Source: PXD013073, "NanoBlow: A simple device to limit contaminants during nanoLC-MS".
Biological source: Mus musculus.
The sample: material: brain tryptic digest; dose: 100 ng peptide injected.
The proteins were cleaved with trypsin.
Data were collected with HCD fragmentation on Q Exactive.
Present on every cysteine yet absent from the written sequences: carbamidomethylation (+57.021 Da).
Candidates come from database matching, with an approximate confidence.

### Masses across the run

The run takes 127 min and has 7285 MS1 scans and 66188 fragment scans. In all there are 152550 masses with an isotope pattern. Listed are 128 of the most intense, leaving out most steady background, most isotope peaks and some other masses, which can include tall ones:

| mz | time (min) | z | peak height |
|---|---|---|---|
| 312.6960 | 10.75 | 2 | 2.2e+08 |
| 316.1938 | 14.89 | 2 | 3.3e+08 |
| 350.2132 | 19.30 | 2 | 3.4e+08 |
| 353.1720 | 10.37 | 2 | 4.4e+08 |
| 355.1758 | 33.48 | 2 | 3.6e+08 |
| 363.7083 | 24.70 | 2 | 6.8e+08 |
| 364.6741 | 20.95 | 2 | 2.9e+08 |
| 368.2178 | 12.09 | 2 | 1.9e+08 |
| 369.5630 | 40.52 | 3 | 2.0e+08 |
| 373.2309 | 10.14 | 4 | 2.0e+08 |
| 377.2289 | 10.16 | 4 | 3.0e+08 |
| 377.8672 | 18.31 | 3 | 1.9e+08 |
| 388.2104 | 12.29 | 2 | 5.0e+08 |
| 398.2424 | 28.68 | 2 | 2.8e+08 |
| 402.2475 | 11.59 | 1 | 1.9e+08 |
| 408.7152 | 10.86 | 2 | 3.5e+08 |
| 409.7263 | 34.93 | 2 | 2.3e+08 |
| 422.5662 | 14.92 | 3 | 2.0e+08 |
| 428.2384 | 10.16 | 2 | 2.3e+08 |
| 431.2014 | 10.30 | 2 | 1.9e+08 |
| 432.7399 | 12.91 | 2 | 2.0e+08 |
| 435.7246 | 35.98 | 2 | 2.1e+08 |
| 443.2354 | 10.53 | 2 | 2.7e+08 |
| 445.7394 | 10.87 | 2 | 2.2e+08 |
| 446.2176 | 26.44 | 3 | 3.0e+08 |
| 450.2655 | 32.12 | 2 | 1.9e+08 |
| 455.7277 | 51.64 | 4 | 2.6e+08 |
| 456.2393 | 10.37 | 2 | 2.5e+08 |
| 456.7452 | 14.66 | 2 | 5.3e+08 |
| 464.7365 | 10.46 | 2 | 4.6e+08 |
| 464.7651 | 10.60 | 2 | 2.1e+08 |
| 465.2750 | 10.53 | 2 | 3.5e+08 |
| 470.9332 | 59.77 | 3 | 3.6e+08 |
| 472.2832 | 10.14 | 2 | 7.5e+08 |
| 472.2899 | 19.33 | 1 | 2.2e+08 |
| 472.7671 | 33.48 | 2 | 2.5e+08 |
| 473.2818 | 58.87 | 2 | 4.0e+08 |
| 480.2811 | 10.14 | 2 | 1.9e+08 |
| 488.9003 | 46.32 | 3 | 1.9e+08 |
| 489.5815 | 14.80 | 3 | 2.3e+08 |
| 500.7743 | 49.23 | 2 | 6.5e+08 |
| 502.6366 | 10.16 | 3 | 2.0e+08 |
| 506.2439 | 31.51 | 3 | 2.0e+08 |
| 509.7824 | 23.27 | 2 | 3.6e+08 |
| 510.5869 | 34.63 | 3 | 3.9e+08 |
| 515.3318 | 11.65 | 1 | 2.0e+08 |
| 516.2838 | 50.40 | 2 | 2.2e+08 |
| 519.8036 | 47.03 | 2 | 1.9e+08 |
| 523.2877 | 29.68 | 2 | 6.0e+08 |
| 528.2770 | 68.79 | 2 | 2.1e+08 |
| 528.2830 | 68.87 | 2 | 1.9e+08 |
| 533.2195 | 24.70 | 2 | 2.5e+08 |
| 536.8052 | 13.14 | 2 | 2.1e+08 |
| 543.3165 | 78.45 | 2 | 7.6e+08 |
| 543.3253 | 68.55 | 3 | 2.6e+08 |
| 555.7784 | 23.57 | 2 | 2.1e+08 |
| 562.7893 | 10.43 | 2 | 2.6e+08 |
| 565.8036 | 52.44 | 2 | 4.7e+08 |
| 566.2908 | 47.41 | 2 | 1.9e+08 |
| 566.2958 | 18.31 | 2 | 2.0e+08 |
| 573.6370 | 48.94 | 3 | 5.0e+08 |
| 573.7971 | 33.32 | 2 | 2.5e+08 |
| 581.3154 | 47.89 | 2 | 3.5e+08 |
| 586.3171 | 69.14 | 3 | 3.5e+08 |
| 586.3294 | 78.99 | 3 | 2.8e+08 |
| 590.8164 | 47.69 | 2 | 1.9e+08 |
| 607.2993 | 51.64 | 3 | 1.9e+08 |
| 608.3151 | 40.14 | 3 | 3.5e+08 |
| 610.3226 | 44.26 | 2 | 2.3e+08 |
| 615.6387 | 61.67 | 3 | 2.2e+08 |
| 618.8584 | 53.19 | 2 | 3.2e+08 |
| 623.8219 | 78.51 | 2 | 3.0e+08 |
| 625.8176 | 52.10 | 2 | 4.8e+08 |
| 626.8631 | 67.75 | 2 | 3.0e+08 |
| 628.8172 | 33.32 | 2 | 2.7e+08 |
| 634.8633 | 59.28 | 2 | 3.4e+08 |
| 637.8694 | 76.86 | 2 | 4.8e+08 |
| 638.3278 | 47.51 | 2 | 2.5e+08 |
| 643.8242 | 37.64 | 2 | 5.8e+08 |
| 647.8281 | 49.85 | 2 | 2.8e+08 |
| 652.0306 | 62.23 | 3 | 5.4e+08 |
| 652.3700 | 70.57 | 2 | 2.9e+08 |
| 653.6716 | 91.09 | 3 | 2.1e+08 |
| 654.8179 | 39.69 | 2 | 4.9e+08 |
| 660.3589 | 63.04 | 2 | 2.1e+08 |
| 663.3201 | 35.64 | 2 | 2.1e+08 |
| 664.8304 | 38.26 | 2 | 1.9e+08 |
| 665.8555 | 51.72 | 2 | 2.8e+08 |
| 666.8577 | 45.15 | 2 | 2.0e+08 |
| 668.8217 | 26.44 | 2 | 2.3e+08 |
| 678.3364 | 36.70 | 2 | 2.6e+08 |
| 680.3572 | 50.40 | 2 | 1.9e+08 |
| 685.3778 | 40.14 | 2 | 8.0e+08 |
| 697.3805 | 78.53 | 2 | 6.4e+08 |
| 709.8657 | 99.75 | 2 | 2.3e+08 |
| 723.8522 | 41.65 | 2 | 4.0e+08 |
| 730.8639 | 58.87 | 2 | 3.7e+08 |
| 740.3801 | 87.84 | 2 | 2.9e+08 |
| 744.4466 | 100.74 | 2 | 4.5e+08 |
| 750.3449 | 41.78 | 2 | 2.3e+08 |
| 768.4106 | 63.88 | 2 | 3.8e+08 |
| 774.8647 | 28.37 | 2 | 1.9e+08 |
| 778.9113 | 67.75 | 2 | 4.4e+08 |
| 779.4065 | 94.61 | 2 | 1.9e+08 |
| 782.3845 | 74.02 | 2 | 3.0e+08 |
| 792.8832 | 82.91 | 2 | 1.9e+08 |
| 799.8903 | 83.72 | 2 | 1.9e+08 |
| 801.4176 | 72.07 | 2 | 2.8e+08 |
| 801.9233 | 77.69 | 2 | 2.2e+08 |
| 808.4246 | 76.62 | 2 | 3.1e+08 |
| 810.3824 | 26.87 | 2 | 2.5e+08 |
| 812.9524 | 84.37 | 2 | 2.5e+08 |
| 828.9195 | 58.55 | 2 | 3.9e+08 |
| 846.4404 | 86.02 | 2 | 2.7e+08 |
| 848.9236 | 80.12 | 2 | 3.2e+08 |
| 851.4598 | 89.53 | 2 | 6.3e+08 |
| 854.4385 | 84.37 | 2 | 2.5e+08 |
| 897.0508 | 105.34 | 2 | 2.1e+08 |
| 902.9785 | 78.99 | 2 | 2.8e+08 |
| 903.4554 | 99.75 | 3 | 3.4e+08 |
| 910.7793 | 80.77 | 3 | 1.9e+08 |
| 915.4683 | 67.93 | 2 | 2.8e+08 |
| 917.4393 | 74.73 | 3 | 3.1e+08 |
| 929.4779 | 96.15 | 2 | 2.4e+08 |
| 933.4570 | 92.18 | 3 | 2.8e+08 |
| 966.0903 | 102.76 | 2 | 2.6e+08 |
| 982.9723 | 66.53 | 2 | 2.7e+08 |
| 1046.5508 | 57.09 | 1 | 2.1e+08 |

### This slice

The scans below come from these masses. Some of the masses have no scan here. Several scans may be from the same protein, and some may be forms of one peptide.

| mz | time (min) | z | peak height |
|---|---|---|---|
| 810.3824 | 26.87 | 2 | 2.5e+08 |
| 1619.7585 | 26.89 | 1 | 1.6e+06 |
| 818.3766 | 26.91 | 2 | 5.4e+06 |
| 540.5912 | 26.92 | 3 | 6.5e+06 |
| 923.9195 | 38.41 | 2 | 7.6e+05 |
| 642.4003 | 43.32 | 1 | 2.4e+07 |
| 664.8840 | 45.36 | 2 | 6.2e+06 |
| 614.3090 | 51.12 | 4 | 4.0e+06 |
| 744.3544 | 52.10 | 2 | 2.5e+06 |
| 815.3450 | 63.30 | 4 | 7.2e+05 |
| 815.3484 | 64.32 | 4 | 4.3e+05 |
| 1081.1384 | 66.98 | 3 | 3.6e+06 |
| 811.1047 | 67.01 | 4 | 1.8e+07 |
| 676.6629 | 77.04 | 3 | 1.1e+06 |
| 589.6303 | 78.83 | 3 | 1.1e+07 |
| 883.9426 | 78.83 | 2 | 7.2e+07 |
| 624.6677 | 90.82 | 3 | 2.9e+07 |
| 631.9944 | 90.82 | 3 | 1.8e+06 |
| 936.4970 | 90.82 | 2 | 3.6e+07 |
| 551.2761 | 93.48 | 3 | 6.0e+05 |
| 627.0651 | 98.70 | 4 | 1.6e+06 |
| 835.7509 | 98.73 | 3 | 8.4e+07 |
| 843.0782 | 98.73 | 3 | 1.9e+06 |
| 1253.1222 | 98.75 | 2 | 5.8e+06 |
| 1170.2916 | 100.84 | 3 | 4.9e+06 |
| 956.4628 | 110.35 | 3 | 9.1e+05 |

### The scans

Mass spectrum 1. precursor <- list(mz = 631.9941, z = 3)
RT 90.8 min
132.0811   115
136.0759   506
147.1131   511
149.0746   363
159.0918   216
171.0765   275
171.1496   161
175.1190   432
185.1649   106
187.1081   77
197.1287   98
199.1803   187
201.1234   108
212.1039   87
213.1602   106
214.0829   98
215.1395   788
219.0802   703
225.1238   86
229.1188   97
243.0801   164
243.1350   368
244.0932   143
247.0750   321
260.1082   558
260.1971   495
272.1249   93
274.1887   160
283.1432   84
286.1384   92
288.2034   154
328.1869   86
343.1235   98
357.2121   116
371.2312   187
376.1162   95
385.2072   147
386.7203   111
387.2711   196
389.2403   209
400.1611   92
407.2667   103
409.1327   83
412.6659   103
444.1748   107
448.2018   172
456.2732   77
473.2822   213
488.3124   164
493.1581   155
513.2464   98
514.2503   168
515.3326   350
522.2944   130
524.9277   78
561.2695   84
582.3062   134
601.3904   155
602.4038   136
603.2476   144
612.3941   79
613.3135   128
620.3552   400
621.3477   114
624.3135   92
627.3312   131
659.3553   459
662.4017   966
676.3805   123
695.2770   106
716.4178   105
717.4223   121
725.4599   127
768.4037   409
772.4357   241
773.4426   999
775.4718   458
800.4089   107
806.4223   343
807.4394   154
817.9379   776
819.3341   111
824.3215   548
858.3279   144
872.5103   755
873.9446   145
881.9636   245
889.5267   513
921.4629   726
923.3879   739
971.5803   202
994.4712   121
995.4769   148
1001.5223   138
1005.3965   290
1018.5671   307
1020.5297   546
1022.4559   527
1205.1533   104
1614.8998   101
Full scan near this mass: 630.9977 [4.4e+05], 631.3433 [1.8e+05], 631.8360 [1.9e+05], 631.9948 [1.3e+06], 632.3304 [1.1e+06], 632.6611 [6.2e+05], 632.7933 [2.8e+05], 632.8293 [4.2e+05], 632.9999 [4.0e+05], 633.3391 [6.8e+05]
Fragment matches:
147.1131	y(1) +K
260.1971	y(2) +I
389.2403	y(3) +E
488.3124	y(4) +V
601.3904	y(5) +L
716.4178	y(6) +D
773.4426	y(7) +G
872.5103	y(8) +V
971.5803	y(9) +V
768.4037	y(14)²⁺
817.9379	y(15)²⁺ +V
881.9636	y(16)²⁺ +Q
260.1082	b(2) +MQ
695.2770	b(6)
824.3215	b(7) +E
923.3879	b(8) +V
1022.4559	b(9) +V
371.2312	y(3)-H2O
243.0801	b(2)-NH3
994.4712	a(9)
272.1249	internal VGD
286.1384	internal GDL
328.1869	internal EVV
385.2072	internal VGDL
995.4769	a(9) M+1
What it could be:
1) MQVNAEEVVVGDLVEIK plus a sodium ion in place of a proton (+21.982 Da), site not determined | highly likely

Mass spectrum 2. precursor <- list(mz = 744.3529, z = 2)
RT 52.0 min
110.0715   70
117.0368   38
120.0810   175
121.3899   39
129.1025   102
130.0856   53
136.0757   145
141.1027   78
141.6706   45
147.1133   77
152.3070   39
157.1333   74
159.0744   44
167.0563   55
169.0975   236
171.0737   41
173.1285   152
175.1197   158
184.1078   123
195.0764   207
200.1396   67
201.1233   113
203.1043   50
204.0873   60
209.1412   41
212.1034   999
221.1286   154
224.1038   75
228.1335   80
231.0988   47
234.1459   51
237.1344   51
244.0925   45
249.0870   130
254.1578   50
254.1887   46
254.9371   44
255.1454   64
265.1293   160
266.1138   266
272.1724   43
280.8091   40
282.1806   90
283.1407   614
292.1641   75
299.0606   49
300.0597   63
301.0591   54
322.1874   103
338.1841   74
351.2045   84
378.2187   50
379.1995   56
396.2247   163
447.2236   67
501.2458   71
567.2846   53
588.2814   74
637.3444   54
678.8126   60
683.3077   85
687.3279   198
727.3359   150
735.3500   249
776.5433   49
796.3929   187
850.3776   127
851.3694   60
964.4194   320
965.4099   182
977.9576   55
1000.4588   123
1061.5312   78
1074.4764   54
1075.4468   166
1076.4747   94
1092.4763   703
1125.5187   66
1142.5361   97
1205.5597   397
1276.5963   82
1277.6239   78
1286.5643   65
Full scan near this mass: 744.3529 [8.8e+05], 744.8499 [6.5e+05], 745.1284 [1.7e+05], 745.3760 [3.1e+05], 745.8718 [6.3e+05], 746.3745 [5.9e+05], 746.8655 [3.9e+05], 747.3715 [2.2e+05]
Fragment matches:
175.1197	y(1) +R
338.1841	y(2) +Y
501.2458	y(3) +Y
588.2814	y(4) +S
735.3500	y(5) +F
850.3776	y(6) +D
964.4194	y(7) +N
1092.4763	y(8) +Q
1205.5597	y(9) +I
1276.5963	y(10) +A
687.3279	y(11)²⁺ +P
212.1034	b(2) +NP
283.1407	b(3) +A
396.2247	b(4) +I
1074.4764	y(8)-H2O
1075.4468	y(8)-NH3
678.8126	y(11)-NH3²⁺
195.0764	b(2)-NH3
265.1293	b(3)-H2O
266.1138	b(3)-NH3
378.2187	b(4)-H2O
379.1995	b(4)-NH3
184.1078	a(2)
255.1454	a(3)
141.1027	internal PA-CO
169.0975	internal PA
282.1806	internal PAI
120.0810	Imm-F
136.0757	Imm-Y
What it could be:
1) NPAIQNDFSYYR | almost certain

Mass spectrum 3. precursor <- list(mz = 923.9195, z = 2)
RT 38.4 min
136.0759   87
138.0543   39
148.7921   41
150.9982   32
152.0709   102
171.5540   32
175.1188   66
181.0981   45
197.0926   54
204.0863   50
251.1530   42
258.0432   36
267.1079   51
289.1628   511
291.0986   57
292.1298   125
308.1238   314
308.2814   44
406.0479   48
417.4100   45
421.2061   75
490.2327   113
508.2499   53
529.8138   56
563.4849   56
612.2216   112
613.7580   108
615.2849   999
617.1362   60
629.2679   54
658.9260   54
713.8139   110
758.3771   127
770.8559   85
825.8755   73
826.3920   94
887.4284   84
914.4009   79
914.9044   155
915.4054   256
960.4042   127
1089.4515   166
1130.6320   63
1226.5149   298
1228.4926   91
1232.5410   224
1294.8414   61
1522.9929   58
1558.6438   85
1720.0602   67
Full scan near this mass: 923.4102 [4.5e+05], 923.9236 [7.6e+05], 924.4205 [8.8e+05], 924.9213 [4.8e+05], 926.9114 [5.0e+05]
Fragment matches: no ion series assigned
What it could be: not identified

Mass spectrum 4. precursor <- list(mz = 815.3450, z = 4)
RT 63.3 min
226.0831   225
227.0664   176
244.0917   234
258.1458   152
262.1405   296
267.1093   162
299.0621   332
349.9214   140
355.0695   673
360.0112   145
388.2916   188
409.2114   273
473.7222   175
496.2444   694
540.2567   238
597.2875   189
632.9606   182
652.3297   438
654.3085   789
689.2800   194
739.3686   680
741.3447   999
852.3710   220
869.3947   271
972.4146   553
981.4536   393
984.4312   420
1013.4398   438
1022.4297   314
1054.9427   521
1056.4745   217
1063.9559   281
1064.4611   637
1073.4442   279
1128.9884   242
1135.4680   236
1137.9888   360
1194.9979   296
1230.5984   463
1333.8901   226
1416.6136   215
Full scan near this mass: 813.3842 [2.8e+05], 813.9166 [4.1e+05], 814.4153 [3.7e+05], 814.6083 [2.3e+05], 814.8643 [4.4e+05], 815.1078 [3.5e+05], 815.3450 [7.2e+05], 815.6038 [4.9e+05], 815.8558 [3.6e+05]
Fragment matches:
262.1405	y(2) +DK
409.2114	y(3) +F
496.2444	y(4) +S
597.2875	y(5) +T
654.3085	y(6) +G
741.3447	y(7) +S
869.3947	y(8) +Q
984.4312	y(9) +D
540.2567	b(5)
1135.4680	b(9)
972.4146	b(16)²⁺
1073.4442	b(18)²⁺ +TT
1137.9888	b(19)²⁺ +E
852.3710	y(8)-NH3
1064.4611	b(18)-H2O²⁺
1128.9884	b(19)-H2O²⁺
244.0917	internal N(deam)Q
267.1093	internal HE
What it could be:
1) MTVAHM(ox)WFDN(deam)QIHEADTTEDQSGTSFDK | less likely
2) MTVAHM(ox)WFDNQIHEADTTEDQSGTSFDK with an M+1 precursor | less likely
3) MTVAHM(ox)WFDNQ(deam)IHEADTTEDQSGTSFDK | less likely
4) MTVAHMW(ox)FDN(deam)QIHEADTTEDQSGTSFDK | less likely

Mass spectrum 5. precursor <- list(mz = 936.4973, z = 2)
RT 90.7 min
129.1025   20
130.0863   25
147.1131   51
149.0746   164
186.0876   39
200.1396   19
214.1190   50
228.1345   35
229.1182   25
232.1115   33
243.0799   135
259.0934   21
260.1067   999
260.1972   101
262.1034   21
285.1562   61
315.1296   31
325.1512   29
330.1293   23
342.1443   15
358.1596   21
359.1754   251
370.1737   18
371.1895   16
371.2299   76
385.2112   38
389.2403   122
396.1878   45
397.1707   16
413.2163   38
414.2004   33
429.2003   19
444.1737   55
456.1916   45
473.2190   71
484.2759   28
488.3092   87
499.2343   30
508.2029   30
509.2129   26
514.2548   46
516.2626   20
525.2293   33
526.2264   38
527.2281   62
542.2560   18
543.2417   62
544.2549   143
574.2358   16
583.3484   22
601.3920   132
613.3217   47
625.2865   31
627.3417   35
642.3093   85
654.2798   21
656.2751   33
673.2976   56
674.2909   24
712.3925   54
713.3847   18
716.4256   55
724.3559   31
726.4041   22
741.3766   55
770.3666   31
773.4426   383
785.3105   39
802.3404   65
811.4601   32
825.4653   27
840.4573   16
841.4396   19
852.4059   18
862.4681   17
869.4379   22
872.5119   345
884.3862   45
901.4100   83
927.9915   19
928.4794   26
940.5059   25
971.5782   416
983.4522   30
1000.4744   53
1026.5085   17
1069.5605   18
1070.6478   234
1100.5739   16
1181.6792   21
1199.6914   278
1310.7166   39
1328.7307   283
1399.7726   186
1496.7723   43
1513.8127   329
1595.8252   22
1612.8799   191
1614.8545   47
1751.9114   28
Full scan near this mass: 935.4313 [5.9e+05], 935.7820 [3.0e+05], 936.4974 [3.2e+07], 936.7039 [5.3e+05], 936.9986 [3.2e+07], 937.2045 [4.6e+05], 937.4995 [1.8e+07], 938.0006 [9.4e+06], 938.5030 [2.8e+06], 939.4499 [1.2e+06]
Compared with scan 1, the neutral mass is about 21.98 Da lighter. The peaks in common include that scan's y(2), y(3), y(4), y(5), y(6), y(7), y(8) and y(9). Moved by the same mass: that scan's b(6) to 673.2976, b(7) to 802.3404, b(8) to 901.4100, b(9) to 1000.4744.
Fragment matches:
147.1131	y(1) +K
260.1972	y(2) +I
389.2403	y(3) +E
488.3092	y(4) +V
601.3920	y(5) +L
716.4256	y(6) +D
773.4426	y(7) +G
872.5119	y(8) +V
971.5782	y(9) +V
1070.6478	y(10) +V
1199.6914	y(11) +E
1328.7307	y(12) +E
1399.7726	y(13) +A
1513.8127	y(14) +N
1612.8799	y(15) +V
260.1067	b(2) +MQ
359.1754	b(3) +V
473.2190	b(4) +N
544.2549	b(5) +A
673.2976	b(6) +E
802.3404	b(7) +E
901.4100	b(8) +V
1000.4744	b(9) +V
129.1025	y(1)-H2O
130.0863	y(1)-NH3
371.2299	y(3)-H2O
1181.6792	y(11)-H2O
1310.7166	y(12)-H2O
862.4681	y(16)-NH3²⁺
243.0799	b(2)-NH3
456.1916	b(4)-NH3
527.2281	b(5)-NH3
656.2751	b(6)-NH3
785.3105	b(7)-NH3
884.3862	b(8)-NH3
983.4522	b(9)-NH3
232.1115	a(2)
516.2626	a(5)
186.0876	internal NA
200.1396	internal QV-CO
214.1190	internal VN
228.1345	internal QV
229.1182	internal EV
259.0934	internal EE
285.1562	internal VNA
315.1296	internal NAE
330.1293	internal AEE
358.1596	internal EEV
385.2112	internal VGDL
413.2163	internal QVNA
414.2004	internal VNAE
429.2003	internal AEEV
444.1737	internal NAEE
What it could be:
1) MQVNAEEVVVGDLVEIK | almost certain

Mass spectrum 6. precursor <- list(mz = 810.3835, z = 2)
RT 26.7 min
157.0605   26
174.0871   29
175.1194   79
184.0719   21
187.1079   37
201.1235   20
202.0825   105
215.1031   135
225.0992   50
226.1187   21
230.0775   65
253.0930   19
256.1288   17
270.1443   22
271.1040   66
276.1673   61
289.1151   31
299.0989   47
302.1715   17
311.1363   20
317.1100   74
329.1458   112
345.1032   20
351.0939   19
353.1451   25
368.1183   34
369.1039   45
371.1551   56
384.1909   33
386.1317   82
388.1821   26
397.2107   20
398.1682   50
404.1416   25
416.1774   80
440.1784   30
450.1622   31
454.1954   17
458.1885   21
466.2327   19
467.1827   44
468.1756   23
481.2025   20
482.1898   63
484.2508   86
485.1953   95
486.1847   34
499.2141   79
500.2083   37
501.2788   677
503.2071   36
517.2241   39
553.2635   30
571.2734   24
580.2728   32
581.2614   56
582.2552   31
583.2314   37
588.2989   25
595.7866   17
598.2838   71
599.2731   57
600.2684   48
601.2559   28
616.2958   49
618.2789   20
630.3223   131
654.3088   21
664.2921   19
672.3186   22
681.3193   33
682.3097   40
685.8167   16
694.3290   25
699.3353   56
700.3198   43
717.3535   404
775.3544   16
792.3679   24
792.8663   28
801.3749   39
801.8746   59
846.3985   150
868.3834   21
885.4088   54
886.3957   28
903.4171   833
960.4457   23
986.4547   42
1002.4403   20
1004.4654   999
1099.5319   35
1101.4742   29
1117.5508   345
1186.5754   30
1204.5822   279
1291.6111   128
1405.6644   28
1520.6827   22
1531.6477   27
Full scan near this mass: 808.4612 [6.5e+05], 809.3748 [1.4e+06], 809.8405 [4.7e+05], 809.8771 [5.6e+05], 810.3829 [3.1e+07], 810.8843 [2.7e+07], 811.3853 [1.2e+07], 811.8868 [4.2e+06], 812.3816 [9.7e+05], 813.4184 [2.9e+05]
Fragment matches:
175.1194	y(1) +R
276.1673	y(2) +T
501.2788	y(4) +PQ
630.3223	y(5) +E
846.3985	y(7) +ES
1004.4654	y(9) +TG
1117.5508	y(10) +L
1204.5822	y(11) +S
1291.6111	y(12) +S
1405.6644	y(13) +N
1520.6827	y(14) +D
215.1031	b(2) +VD
329.1458	b(3) +N
416.1774	b(4) +S
503.2071	b(5) +S
616.2958	b(6) +L
484.2508	y(4)-NH3
986.4547	y(9)-H2O
1099.5319	y(10)-H2O
1186.5754	y(11)-H2O
694.3290	y(13)-H2O²⁺
311.1363	b(3)-H2O
398.1682	b(4)-H2O
485.1953	b(5)-H2O
486.1847	b(5)-NH3
598.2838	b(6)-H2O
599.2731	b(6)-NH3
699.3353	b(7)-H2O
700.3198	b(7)-NH3
1101.4742	b(11)-H2O
187.1079	a(2)
388.1821	a(4)
588.2989	a(6)
801.3749	p-H2O²⁺
801.8746	p-NH3²⁺
174.0871	internal NS-CO
184.0719	internal NS-H2O
201.1235	internal SL
202.0825	internal NS
226.1187	internal PQ
230.0775	internal DN
271.1040	internal NSS-H2O
289.1151	internal NSS
299.0989	internal DNS-H2O
302.1715	internal SLT
317.1100	internal DNS
404.1416	internal DNSS
What it could be:
1) VDNSSLTGESEPQTR | almost certain

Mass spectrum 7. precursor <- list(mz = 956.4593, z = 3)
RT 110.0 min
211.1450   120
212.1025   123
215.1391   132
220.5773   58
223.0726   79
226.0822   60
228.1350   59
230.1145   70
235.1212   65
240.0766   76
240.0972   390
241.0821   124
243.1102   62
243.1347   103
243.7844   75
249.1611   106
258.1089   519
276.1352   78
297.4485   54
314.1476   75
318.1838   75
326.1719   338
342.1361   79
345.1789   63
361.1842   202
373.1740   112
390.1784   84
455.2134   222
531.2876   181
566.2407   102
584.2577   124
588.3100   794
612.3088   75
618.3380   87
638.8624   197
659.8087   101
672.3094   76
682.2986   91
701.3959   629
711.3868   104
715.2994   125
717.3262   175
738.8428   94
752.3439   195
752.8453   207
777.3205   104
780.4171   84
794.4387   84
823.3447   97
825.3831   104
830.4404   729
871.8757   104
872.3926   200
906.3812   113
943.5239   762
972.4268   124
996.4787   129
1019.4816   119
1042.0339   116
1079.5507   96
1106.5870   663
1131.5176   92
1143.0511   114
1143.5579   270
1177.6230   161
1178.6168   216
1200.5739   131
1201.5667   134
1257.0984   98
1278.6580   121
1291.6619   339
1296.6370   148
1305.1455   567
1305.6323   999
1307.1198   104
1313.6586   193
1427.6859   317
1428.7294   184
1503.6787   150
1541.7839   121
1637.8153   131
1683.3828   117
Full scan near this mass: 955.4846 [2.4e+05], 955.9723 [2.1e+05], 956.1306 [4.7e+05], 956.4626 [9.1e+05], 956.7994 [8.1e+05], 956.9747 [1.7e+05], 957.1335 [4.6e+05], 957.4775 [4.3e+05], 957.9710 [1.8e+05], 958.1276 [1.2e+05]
Fragment matches:
361.1842	y(3) +GER
531.2876	y(5) +GL
588.3100	y(6) +G
701.3959	y(7) +L
830.4404	y(8) +E
943.5239	y(9) +L
1106.5870	y(10) +Y
1177.6230	y(11) +A
1291.6619	y(12) +N
1143.0511	y(20)²⁺
1257.0984	y(22)²⁺ +LD
1305.6323	y(23)²⁺ +P
258.1089	b(2) +EQ
240.0972	b(2)-H2O
241.0821	b(2)-NH3
566.2407	b(5)-NH3
823.3447	b(7)-H2O
1131.5176	b(19)-H2O²⁺
230.1145	a(2)
211.1450	internal PL
215.1391	internal LE-CO
228.1350	internal LGG
243.1347	internal LE
326.1719	internal PLD
455.2134	internal PLDE
584.2577	internal PLDEE
715.2994	internal PLDEEM
1143.5579	y(20)²⁺ M+1
1178.6168	y(11) M+1
What it could be:
1) EQPLDEEMKEAFQ(deam)NAYLELGGLGER | more likely than not
2) EQPLDEEMKEAFQN(deam)AYLELGGLGER | less likely
Too few site-determining ions to place the modification firmly.

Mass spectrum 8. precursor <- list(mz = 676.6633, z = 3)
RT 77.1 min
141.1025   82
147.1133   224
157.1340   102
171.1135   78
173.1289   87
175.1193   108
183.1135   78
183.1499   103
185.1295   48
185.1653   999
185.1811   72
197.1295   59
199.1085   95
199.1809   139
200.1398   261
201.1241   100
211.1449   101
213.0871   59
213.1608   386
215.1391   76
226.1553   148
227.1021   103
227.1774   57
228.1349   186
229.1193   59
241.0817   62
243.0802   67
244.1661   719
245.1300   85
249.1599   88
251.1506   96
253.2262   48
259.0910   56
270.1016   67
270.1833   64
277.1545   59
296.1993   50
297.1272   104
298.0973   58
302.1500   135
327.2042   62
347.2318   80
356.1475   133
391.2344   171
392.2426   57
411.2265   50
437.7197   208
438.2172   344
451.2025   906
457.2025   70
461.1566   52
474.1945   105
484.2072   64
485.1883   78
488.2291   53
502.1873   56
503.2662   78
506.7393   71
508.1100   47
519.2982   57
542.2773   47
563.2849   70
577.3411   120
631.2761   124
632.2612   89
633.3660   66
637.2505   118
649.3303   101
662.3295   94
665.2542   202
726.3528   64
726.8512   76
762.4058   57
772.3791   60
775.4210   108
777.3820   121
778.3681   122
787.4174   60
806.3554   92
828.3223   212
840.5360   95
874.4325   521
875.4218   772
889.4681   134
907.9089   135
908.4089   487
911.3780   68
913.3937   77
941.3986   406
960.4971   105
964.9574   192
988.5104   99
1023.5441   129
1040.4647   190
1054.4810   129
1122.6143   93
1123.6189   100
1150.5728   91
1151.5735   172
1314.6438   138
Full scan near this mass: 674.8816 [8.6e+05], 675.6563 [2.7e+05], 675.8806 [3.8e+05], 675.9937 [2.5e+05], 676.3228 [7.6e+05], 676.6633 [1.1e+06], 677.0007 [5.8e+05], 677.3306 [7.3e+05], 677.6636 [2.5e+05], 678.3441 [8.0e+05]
Fragment matches:
147.1133	y(1) +K
244.1661	y(2) +P
391.2344	y(3) +F
649.3303	y(5) +EQ(deam)
778.3681	y(6) +E
875.4218	y(7) +P
438.2172	y(7)²⁺
988.5104	y(8) +L
1151.5735	y(9) +Y
1314.6438	y(10) +Y
726.3528	y(11)²⁺ +H
806.3554	y(12)²⁺ +C
908.4089	y(14)²⁺ +GF
964.9574	y(15)²⁺ +L
213.1608	b(2) +VL
270.1833	b(3) +G
1040.4647	b(8)
226.1553	y(2)-H2O
185.1653	a(2)
356.1475	internal PEE
485.1883	internal PEEQ(deam)
502.1873	internal GFCH
632.2612	internal PEEQ(deam)F
726.8512	y(11)²⁺ M+1
What it could be:
1) VLGFCHYYLPEEQ(deam)FPK | more likely than not

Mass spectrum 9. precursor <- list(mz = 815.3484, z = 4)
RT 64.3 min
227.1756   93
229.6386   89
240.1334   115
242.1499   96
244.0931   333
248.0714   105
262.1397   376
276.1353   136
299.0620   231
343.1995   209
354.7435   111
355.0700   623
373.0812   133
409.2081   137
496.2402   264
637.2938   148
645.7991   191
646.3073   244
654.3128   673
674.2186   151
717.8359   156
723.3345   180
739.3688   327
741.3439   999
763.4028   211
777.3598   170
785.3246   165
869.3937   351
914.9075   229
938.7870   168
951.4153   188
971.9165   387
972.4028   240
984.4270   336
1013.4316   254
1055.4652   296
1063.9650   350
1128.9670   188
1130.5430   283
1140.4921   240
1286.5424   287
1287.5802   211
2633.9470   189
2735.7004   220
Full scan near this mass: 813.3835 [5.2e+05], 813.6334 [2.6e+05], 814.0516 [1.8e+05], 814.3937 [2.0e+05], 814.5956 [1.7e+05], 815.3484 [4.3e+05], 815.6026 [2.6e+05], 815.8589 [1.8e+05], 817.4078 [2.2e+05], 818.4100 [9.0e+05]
Fragment matches:
262.1397	y(2) +DK
409.2081	y(3) +F
496.2402	y(4) +S
654.3128	y(6) +GT
741.3439	y(7) +S
869.3937	y(8) +Q
984.4270	y(9) +D
1286.5424	y(22)²⁺
972.4028	b(16)²⁺
723.3345	y(7)-H2O
1128.9670	b(19)-H2O²⁺
What it could be:
1) MTVAHM(ox)WFDN(deam)QIHEADTTEDQSGTSFDK | about even
2) M(ox)TVAHMWFDN(deam)QIHEADTTEDQSGTSFDK | less likely
3) M(ox)TVAHMWFDNQ(deam)IHEADTTEDQSGTSFDK | less likely
Too few site-determining ions to place the modification firmly.

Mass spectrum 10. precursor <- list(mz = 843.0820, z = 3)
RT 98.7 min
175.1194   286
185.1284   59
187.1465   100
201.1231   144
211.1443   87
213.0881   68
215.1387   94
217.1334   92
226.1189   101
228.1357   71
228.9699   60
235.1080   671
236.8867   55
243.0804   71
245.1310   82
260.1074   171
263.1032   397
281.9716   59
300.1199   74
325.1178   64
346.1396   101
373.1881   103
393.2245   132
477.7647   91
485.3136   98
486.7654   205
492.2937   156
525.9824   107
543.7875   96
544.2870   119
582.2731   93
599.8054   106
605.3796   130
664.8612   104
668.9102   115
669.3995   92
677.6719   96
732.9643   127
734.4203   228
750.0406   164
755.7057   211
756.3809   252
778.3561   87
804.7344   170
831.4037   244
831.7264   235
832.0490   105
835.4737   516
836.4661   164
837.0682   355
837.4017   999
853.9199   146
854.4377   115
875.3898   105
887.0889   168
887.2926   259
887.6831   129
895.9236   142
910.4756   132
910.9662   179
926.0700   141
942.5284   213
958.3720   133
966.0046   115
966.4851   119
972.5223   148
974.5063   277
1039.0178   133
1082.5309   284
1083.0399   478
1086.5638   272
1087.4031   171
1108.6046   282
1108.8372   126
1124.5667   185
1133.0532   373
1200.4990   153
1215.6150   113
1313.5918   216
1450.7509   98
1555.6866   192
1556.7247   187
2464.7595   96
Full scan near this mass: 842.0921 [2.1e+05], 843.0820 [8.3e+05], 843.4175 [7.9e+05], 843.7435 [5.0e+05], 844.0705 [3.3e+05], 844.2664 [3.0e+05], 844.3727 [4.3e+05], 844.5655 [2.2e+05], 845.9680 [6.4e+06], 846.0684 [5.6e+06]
Fragment matches:
175.1194	y(1) +R
393.2245	y(3) +FA
492.2937	y(4) +V
605.3796	y(5) +I
734.4203	y(6) +E
835.4737	y(7) +T
972.5223	y(8) +H
486.7654	y(8)²⁺
1086.5638	y(9) +N
543.7875	y(9)²⁺
853.9199	y(14)²⁺
910.4756	y(15)²⁺ +I
974.5063	y(16)²⁺ +Q
1039.0178	y(17)²⁺ +E
1082.5309	y(18)²⁺ +S
1133.0532	y(19)²⁺ +T
755.7057	y(19)³⁺
804.7344	y(20)³⁺ +F
263.1032	b(2) +DF
958.3720	b(8)
1087.4031	b(9) +E
1200.4990	b(10) +I
1313.5918	b(11) +L
1555.6866	b(13) +QN
477.7647	y(8)-H2O²⁺
966.0046	y(16)-NH3²⁺
1124.5667	y(19)-NH3²⁺
346.1396	b(3)-H2O
235.1080	a(2)
837.0682	p-H2O³⁺
837.4017	p-NH3³⁺
544.2870	y(9)²⁺ M+1
1083.0399	y(18)²⁺ M+1
What it could be:
1) DFTSEQIDEILQNHTEIVFAR plus a sodium ion in place of a proton (+21.982 Da), site not determined | highly likely

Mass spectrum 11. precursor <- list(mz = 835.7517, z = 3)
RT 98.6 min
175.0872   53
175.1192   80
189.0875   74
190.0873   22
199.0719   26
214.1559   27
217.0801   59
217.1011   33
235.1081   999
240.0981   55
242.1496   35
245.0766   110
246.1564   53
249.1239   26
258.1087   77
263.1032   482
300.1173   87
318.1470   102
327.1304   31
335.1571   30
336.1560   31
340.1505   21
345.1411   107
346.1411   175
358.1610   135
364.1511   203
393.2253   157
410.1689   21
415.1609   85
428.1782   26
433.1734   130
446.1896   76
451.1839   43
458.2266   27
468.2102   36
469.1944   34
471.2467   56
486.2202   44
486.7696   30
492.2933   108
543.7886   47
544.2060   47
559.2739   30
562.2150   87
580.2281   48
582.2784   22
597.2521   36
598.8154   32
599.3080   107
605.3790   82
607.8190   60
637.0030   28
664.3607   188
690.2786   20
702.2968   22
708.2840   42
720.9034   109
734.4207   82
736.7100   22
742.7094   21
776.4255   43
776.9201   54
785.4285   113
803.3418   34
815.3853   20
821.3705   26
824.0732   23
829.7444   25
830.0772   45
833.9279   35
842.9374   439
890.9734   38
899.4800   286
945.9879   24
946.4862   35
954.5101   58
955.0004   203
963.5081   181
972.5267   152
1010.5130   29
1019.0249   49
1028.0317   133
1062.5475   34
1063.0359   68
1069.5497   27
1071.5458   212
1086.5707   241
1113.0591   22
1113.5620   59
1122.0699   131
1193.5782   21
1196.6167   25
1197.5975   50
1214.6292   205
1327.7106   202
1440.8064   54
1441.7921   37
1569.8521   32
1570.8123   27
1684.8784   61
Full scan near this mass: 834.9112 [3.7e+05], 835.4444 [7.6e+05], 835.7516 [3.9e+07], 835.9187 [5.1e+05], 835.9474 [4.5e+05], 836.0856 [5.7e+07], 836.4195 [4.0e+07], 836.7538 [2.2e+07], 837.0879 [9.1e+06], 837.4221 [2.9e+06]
Compared with scan 10, the neutral mass is about 21.99 Da lighter. Shared peaks include scan 10's y(3), y(4), y(5), y(6), y(8), y(8)²⁺, y(9) and y(9)²⁺. Shifted by that mass, divided by the ion's charge: scan 10's y(14)²⁺ to 842.9374, y(15)²⁺ to 899.4800, y(16)²⁺ to 963.5081, y(17)²⁺ to 1028.0317, y(18)²⁺ to 1071.5458.
Fragment matches:
175.1192	y(1) +R
246.1564	y(2) +A
393.2253	y(3) +F
492.2933	y(4) +V
605.3790	y(5) +I
734.4207	y(6) +E
972.5267	y(8) +HT
486.7696	y(8)²⁺
1086.5707	y(9) +N
543.7886	y(9)²⁺
1214.6292	y(10) +Q
607.8190	y(10)²⁺
1327.7106	y(11) +L
664.3607	y(11)²⁺
1440.8064	y(12) +I
720.9034	y(12)²⁺
1569.8521	y(13) +E
785.4285	y(13)²⁺
1684.8784	y(14) +D
842.9374	y(14)²⁺
899.4800	y(15)²⁺ +I
963.5081	y(16)²⁺ +Q
1028.0317	y(17)²⁺ +E
1071.5458	y(18)²⁺ +S
1122.0699	y(19)²⁺ +T
263.1032	b(2) +DF
364.1511	b(3) +T
451.1839	b(4) +S
580.2281	b(5) +E
708.2840	b(6) +Q
821.3705	b(7) +I
954.5101	y(8)-H2O
1069.5497	y(9)-NH3
1196.6167	y(10)-H2O
1197.5975	y(10)-NH3
598.8154	y(10)-H2O²⁺
599.3080	y(10)-NH3²⁺
776.4255	y(13)-H2O²⁺
833.9279	y(14)-H2O²⁺
890.9734	y(15)-NH3²⁺
955.0004	y(16)-NH3²⁺
1019.0249	y(17)-H2O²⁺
1062.5475	y(18)-H2O²⁺
1063.0359	y(18)-NH3²⁺
1113.0591	y(19)-H2O²⁺
1113.5620	y(19)-NH3²⁺
346.1411	b(3)-H2O
433.1734	b(4)-H2O
562.2150	b(5)-H2O
690.2786	b(6)-H2O
235.1081	a(2)
336.1560	a(3)
829.7444	p-H2O³⁺
830.0772	p-NH3³⁺
189.0875	internal TS
199.0719	internal SE-H2O
214.1559	internal QI-CO
217.0801	internal SE
240.0981	internal EQ-H2O
242.1496	internal QI
245.0766	internal DE
249.1239	internal FT
258.1087	internal EQ
327.1304	internal SEQ-H2O
340.1505	internal IDE-H2O
345.1411	internal SEQ
358.1610	internal IDE
446.1896	internal TSEQ
458.2266	internal SEQI
471.2467	internal IDEI
486.2202	internal EQID
776.9201	y(13)-H2O²⁺ M+1
What it could be:
1) DFTSEQIDEILQNHTEIVFAR | almost certain

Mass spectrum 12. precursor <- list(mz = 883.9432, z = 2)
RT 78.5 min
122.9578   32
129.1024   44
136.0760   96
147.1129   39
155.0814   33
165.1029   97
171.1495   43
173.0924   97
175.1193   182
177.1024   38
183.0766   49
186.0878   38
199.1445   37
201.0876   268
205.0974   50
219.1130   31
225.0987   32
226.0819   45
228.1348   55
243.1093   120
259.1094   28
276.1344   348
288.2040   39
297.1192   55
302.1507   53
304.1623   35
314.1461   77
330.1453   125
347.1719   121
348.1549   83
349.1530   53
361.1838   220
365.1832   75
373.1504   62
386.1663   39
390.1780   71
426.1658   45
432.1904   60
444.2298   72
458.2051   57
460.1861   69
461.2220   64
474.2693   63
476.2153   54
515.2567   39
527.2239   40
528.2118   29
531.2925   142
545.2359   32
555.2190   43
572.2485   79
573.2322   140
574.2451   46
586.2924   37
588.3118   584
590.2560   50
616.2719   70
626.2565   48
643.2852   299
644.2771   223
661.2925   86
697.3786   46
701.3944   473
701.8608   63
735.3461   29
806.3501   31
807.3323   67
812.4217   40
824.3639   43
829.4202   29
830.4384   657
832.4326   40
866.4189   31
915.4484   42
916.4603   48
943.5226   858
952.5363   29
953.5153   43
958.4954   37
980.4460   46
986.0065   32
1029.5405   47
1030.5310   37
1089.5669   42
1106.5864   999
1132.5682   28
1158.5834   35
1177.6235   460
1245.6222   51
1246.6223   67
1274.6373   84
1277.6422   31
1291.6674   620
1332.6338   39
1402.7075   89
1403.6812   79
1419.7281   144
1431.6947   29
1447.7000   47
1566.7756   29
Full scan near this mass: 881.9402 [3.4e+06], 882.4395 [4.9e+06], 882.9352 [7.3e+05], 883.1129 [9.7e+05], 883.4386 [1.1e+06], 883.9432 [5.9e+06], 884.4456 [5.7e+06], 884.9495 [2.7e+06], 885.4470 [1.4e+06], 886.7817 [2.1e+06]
Fragment matches:
175.1193	y(1) +R
304.1623	y(2) +E
361.1838	y(3) +G
474.2693	y(4) +L
531.2925	y(5) +G
588.3118	y(6) +G
701.3944	y(7) +L
830.4384	y(8) +E
943.5226	y(9) +L
1106.5864	y(10) +Y
1177.6235	y(11) +A
1291.6674	y(12) +N
1419.7281	y(13) +Q
201.0876	b(2) +EA
348.1549	b(3) +F
476.2153	b(4) +Q
590.2560	b(5) +N
661.2925	b(6) +A
824.3639	b(7) +Y
812.4217	y(8)-H2O
1089.5669	y(10)-NH3
1274.6373	y(12)-NH3
1402.7075	y(13)-NH3
183.0766	b(2)-H2O
330.1453	b(3)-H2O
458.2051	b(4)-H2O
572.2485	b(5)-H2O
573.2322	b(5)-NH3
643.2852	b(6)-H2O
806.3501	b(7)-H2O
807.3323	b(7)-NH3
173.0924	a(2)
186.0878	internal NA
219.1130	internal AF
228.1348	internal LGG
243.1093	internal QN
276.1344	internal FQ
314.1461	internal QNA
347.1719	internal AFQ
349.1530	internal NAY
390.1780	internal FQN
136.0760	Imm-Y
What it could be:
1) EAFQNAYLELGGLGER | almost certain

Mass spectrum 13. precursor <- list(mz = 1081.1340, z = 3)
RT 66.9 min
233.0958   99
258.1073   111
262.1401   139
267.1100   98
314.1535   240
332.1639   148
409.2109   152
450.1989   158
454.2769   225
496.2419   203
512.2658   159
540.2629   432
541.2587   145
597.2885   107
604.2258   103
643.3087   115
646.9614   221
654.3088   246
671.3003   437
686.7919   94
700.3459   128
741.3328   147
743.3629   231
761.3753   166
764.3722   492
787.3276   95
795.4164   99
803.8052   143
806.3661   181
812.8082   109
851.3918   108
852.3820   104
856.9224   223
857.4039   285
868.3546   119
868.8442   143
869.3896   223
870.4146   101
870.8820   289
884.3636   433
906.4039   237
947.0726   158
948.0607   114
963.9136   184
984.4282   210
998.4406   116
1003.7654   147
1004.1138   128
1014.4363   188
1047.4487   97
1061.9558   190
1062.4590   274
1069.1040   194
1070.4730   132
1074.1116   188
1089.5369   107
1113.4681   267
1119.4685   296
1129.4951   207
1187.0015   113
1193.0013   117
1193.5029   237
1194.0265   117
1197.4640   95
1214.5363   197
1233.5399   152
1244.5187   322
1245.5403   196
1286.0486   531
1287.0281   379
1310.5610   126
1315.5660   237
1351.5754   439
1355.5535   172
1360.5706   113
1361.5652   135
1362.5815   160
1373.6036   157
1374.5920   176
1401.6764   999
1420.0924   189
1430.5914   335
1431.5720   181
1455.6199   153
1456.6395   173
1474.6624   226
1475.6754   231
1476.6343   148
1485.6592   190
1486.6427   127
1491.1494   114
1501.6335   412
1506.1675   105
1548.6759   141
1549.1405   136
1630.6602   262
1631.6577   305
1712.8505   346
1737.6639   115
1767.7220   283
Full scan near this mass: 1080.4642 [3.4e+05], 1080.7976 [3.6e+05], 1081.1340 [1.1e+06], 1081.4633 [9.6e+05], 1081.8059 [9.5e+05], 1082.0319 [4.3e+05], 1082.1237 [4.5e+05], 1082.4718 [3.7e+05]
Fragment matches:
262.1401	y(2) +DK
409.2109	y(3) +F
496.2419	y(4) +S
597.2885	y(5) +T
654.3088	y(6) +G
741.3328	y(7) +S
869.3896	y(8) +Q
984.4282	y(9) +D
1113.4681	y(10) +E
1214.5363	y(11) +T
1315.5660	y(12) +T
1430.5914	y(13) +D
1501.6335	y(14) +A
1630.6602	y(15) +E
1767.7220	y(16) +H
884.3636	y(16)²⁺
1061.9558	y(19)²⁺ +NQI
1193.0013	y(21)²⁺ +FD
1286.0486	y(22)²⁺ +W
1351.5754	y(23)²⁺ +M
1420.0924	y(24)²⁺ +H
1455.6199	y(25)²⁺ +A
1003.7654	y(26)³⁺ +V
233.0958	b(2) +MT
332.1639	b(3) +V
540.2629	b(5) +AH
671.3003	b(6) +M
1119.4685	b(9) +WFD
1233.5399	b(10) +N
1361.5652	b(11) +Q
1474.6624	b(12) +I
806.3661	b(13)²⁺ +H
870.8820	b(14)²⁺ +E
906.4039	b(15)²⁺ +A
963.9136	b(16)²⁺ +D
1014.4363	b(17)²⁺ +T
1129.4951	b(19)²⁺ +TE
1187.0015	b(20)²⁺ +D
1373.6036	b(24)²⁺
851.3918	y(8)-H2O
852.3820	y(8)-NH3
314.1535	b(3)-H2O
1456.6395	b(12)-H2O
512.2658	a(5)
643.3087	a(6)
267.1100	internal HE
1062.4590	y(19)²⁺ M+1
1193.5029	y(21)²⁺ M+1
1475.6754	b(12) M+1
1631.6577	y(15) M+1
What it could be:
1) MTVAHMWFDNQIHEADTTEDQSGTSFDK | almost certain
Looks chimeric with: YSQAPTLPSGAPLDPYGAGSGR [z=2] - b(4) 450.1989, y(8) 764.3722, y(11) 1089.5369, y(15) 1401.6764, y(18) 1712.8505

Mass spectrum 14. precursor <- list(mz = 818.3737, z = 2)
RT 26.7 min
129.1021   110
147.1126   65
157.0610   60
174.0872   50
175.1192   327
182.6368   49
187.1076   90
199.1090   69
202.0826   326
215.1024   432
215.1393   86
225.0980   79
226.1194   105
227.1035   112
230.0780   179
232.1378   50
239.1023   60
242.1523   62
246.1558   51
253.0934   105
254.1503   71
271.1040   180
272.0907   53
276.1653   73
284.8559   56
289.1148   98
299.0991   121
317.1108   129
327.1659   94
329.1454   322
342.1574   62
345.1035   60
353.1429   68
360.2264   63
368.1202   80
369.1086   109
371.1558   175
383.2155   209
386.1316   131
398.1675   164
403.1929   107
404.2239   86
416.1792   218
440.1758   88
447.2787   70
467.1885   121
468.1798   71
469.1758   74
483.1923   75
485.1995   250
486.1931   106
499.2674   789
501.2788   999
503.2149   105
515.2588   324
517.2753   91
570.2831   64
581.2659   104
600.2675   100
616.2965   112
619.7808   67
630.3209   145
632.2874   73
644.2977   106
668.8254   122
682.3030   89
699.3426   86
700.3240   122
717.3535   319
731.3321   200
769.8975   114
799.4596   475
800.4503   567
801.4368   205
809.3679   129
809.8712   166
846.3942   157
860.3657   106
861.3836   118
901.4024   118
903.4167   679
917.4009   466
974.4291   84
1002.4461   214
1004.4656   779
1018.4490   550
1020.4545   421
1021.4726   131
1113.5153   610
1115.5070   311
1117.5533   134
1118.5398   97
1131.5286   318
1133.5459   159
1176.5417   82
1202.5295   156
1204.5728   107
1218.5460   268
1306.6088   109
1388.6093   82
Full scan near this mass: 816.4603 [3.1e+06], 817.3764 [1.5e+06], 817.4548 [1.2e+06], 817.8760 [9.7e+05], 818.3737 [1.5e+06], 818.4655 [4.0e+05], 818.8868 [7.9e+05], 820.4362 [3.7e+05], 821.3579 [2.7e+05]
Fragment matches: no ion series assigned
What it could be: unidentified

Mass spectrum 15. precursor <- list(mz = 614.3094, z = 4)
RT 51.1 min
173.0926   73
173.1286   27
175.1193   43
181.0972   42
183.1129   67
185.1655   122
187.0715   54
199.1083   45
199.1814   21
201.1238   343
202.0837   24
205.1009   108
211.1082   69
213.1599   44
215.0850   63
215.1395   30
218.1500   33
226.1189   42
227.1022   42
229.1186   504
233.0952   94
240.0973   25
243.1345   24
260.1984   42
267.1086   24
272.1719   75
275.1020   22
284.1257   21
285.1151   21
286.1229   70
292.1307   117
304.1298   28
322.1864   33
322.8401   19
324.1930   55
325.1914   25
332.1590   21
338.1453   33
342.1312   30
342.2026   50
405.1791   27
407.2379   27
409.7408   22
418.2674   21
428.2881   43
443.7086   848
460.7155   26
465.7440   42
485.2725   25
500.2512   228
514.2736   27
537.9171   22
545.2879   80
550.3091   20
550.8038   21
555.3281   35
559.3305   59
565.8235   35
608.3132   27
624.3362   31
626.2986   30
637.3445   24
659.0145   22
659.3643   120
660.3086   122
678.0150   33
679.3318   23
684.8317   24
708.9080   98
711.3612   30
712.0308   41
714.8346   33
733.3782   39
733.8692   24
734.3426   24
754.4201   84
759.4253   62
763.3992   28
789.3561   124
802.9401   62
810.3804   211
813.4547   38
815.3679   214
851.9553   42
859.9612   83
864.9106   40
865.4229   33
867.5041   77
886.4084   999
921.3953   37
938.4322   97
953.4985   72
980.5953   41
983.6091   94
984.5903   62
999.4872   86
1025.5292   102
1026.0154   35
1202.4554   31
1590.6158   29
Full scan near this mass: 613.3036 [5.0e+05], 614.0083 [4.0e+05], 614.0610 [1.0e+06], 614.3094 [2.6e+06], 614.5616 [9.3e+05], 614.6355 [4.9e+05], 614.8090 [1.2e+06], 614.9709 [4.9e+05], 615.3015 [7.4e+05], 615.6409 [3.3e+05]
Fragment matches:
260.1984	y(2) +IK
418.2674	y(4) +SA
555.3281	y(5) +H
754.4201	y(7) +AQ
867.5041	y(8) +I
980.5953	y(9) +L
559.3305	y(10)²⁺ +H
659.3643	y(12)²⁺ +AE
708.9080	y(13)²⁺ +V
759.4253	y(14)²⁺ +T
802.9401	y(15)²⁺ +S
859.9612	y(16)²⁺ +N
233.0952	b(2) +MT
304.1298	b(3) +A
405.1791	b(4) +T
679.3318	b(20)³⁺
201.1238	y(4)-NH3²⁺
550.8038	y(10)-NH3²⁺
215.0850	b(2)-H2O
286.1229	b(3)-H2O
205.1009	a(2)
202.0837	internal GSG
338.1453	internal AEH
What it could be:
1) MTATGSGENSTVAEHLIAQHSAIK with an M+1 precursor | more likely than not
2) MTATGSGEN(deam)STVAEHLIAQHSAIK | less likely
Either deamidation, or the instrument picked a heavier isotope.

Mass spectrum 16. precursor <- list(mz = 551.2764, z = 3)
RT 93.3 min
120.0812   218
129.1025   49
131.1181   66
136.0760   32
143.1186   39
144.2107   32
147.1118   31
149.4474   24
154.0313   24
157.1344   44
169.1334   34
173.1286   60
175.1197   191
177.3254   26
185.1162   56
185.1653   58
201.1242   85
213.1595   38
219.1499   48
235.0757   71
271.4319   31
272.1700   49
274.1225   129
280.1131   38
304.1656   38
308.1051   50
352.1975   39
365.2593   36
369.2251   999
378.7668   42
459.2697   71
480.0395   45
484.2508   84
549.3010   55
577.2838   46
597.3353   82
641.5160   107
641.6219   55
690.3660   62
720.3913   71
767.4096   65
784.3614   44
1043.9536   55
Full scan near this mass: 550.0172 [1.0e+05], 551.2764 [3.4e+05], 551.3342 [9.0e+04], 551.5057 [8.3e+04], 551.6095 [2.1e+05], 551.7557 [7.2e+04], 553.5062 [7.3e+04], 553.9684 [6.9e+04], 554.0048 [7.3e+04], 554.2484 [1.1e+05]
Fragment matches:
175.1197	y(1) +R
272.1700	y(2) +P
369.2251	y(3) +P
185.1162	y(3)²⁺
484.2508	y(4) +D
597.3353	y(5) +I
274.1225	b(2) +LC
577.2838	b(5) +FVG
690.3660	b(6) +L
352.1975	y(3)-NH3
767.4096	y(7)-CH4SO
235.0757	internal SM(ox)
280.1131	internal CF-CO
304.1656	internal FVG
308.1051	internal CF
120.0812	Imm-F
What it could be:
1) LCFVGLMSM(ox)IDPPR | about even
2) LCFVGLM(ox)SMIDPPR | about even
Too few site-determining ions to place the modification firmly.

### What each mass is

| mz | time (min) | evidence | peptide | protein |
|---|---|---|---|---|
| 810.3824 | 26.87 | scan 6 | VDNSSLTGESEPQTR | Atp1a3 (or a close relative) |
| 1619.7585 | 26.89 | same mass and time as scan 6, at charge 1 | VDNSSLTGESEPQTR | Atp1a3 (or a close relative) |
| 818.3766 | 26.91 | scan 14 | unassigned | - |
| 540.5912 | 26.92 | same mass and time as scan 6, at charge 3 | VDNSSLTGESEPQTR | Atp1a3 (or a close relative) |
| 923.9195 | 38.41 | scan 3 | unassigned | - |
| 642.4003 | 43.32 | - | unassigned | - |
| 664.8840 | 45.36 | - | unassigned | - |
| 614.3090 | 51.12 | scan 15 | MTATGSGENSTVAEHLIAQHSAIK with an M+1 precursor (uncertain) | Cops6, if the peptide is right |
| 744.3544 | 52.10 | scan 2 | NPAIQNDFSYYR | Cyrib (or a close relative) |
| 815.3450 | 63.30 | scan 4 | MTVAHM(ox)WFDN(deam)QIHEADTTEDQSGTSFDK (only a guess) | Atp1a3, if the peptide is right |
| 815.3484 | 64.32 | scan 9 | MTVAHM(ox)WFDN(deam)QIHEADTTEDQSGTSFDK (uncertain) | Atp1a3, if the peptide is right |
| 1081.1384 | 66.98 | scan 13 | MTVAHMWFDNQIHEADTTEDQSGTSFDK | Atp1a3 |
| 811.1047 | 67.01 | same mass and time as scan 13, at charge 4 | MTVAHMWFDNQIHEADTTEDQSGTSFDK | Atp1a3 |
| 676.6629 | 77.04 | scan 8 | VLGFCHYYLPEEQ(deam)FPK (uncertain) | Atp1a3, if the peptide is right |
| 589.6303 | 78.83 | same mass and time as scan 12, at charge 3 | EAFQNAYLELGGLGER | Atp1a3 |
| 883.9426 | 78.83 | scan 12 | EAFQNAYLELGGLGER | Atp1a3 |
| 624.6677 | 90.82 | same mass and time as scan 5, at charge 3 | MQVNAEEVVVGDLVEIK | Atp1a3 |
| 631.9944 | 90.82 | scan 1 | MQVNAEEVVVGDLVEIK + a sodium ion in place of a proton (+21.982 Da) (site open) | Atp1a3 |
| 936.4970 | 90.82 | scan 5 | MQVNAEEVVVGDLVEIK | Atp1a3 |
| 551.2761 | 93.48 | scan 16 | LCFVGLMSM(ox)IDPPR (site uncertain) | Atp1a3 (or a close relative) |
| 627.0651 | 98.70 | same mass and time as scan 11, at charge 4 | DFTSEQIDEILQNHTEIVFAR | Atp1a3 |
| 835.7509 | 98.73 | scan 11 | DFTSEQIDEILQNHTEIVFAR | Atp1a3 |
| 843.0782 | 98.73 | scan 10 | DFTSEQIDEILQNHTEIVFAR plus a sodium ion in place of a proton (+21.982 Da), site not determined | Atp1a3 |
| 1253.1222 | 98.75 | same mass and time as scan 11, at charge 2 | DFTSEQIDEILQNHTEIVFAR | Atp1a3 |
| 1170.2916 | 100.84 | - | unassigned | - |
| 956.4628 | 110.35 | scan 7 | EQPLDEEMKEAFQ(deam)NAYLELGGLGER (site uncertain) | Atp1a3 |

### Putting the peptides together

- Scans 1, 5, 6, 7, 10, 11, 12, 13 and 16: 7 peptides of Sodium/potassium-transporting ATPase subunit alpha-3 (Atp1a3, Q6PIC6). These scans cover residues 168-184, 203-217, 376-403, 517-541, 573-586 and 662-682 of its 1013 residues. 2 of the peptides could also come from a close relative. Scans 4, 8 and 9 may belong here too.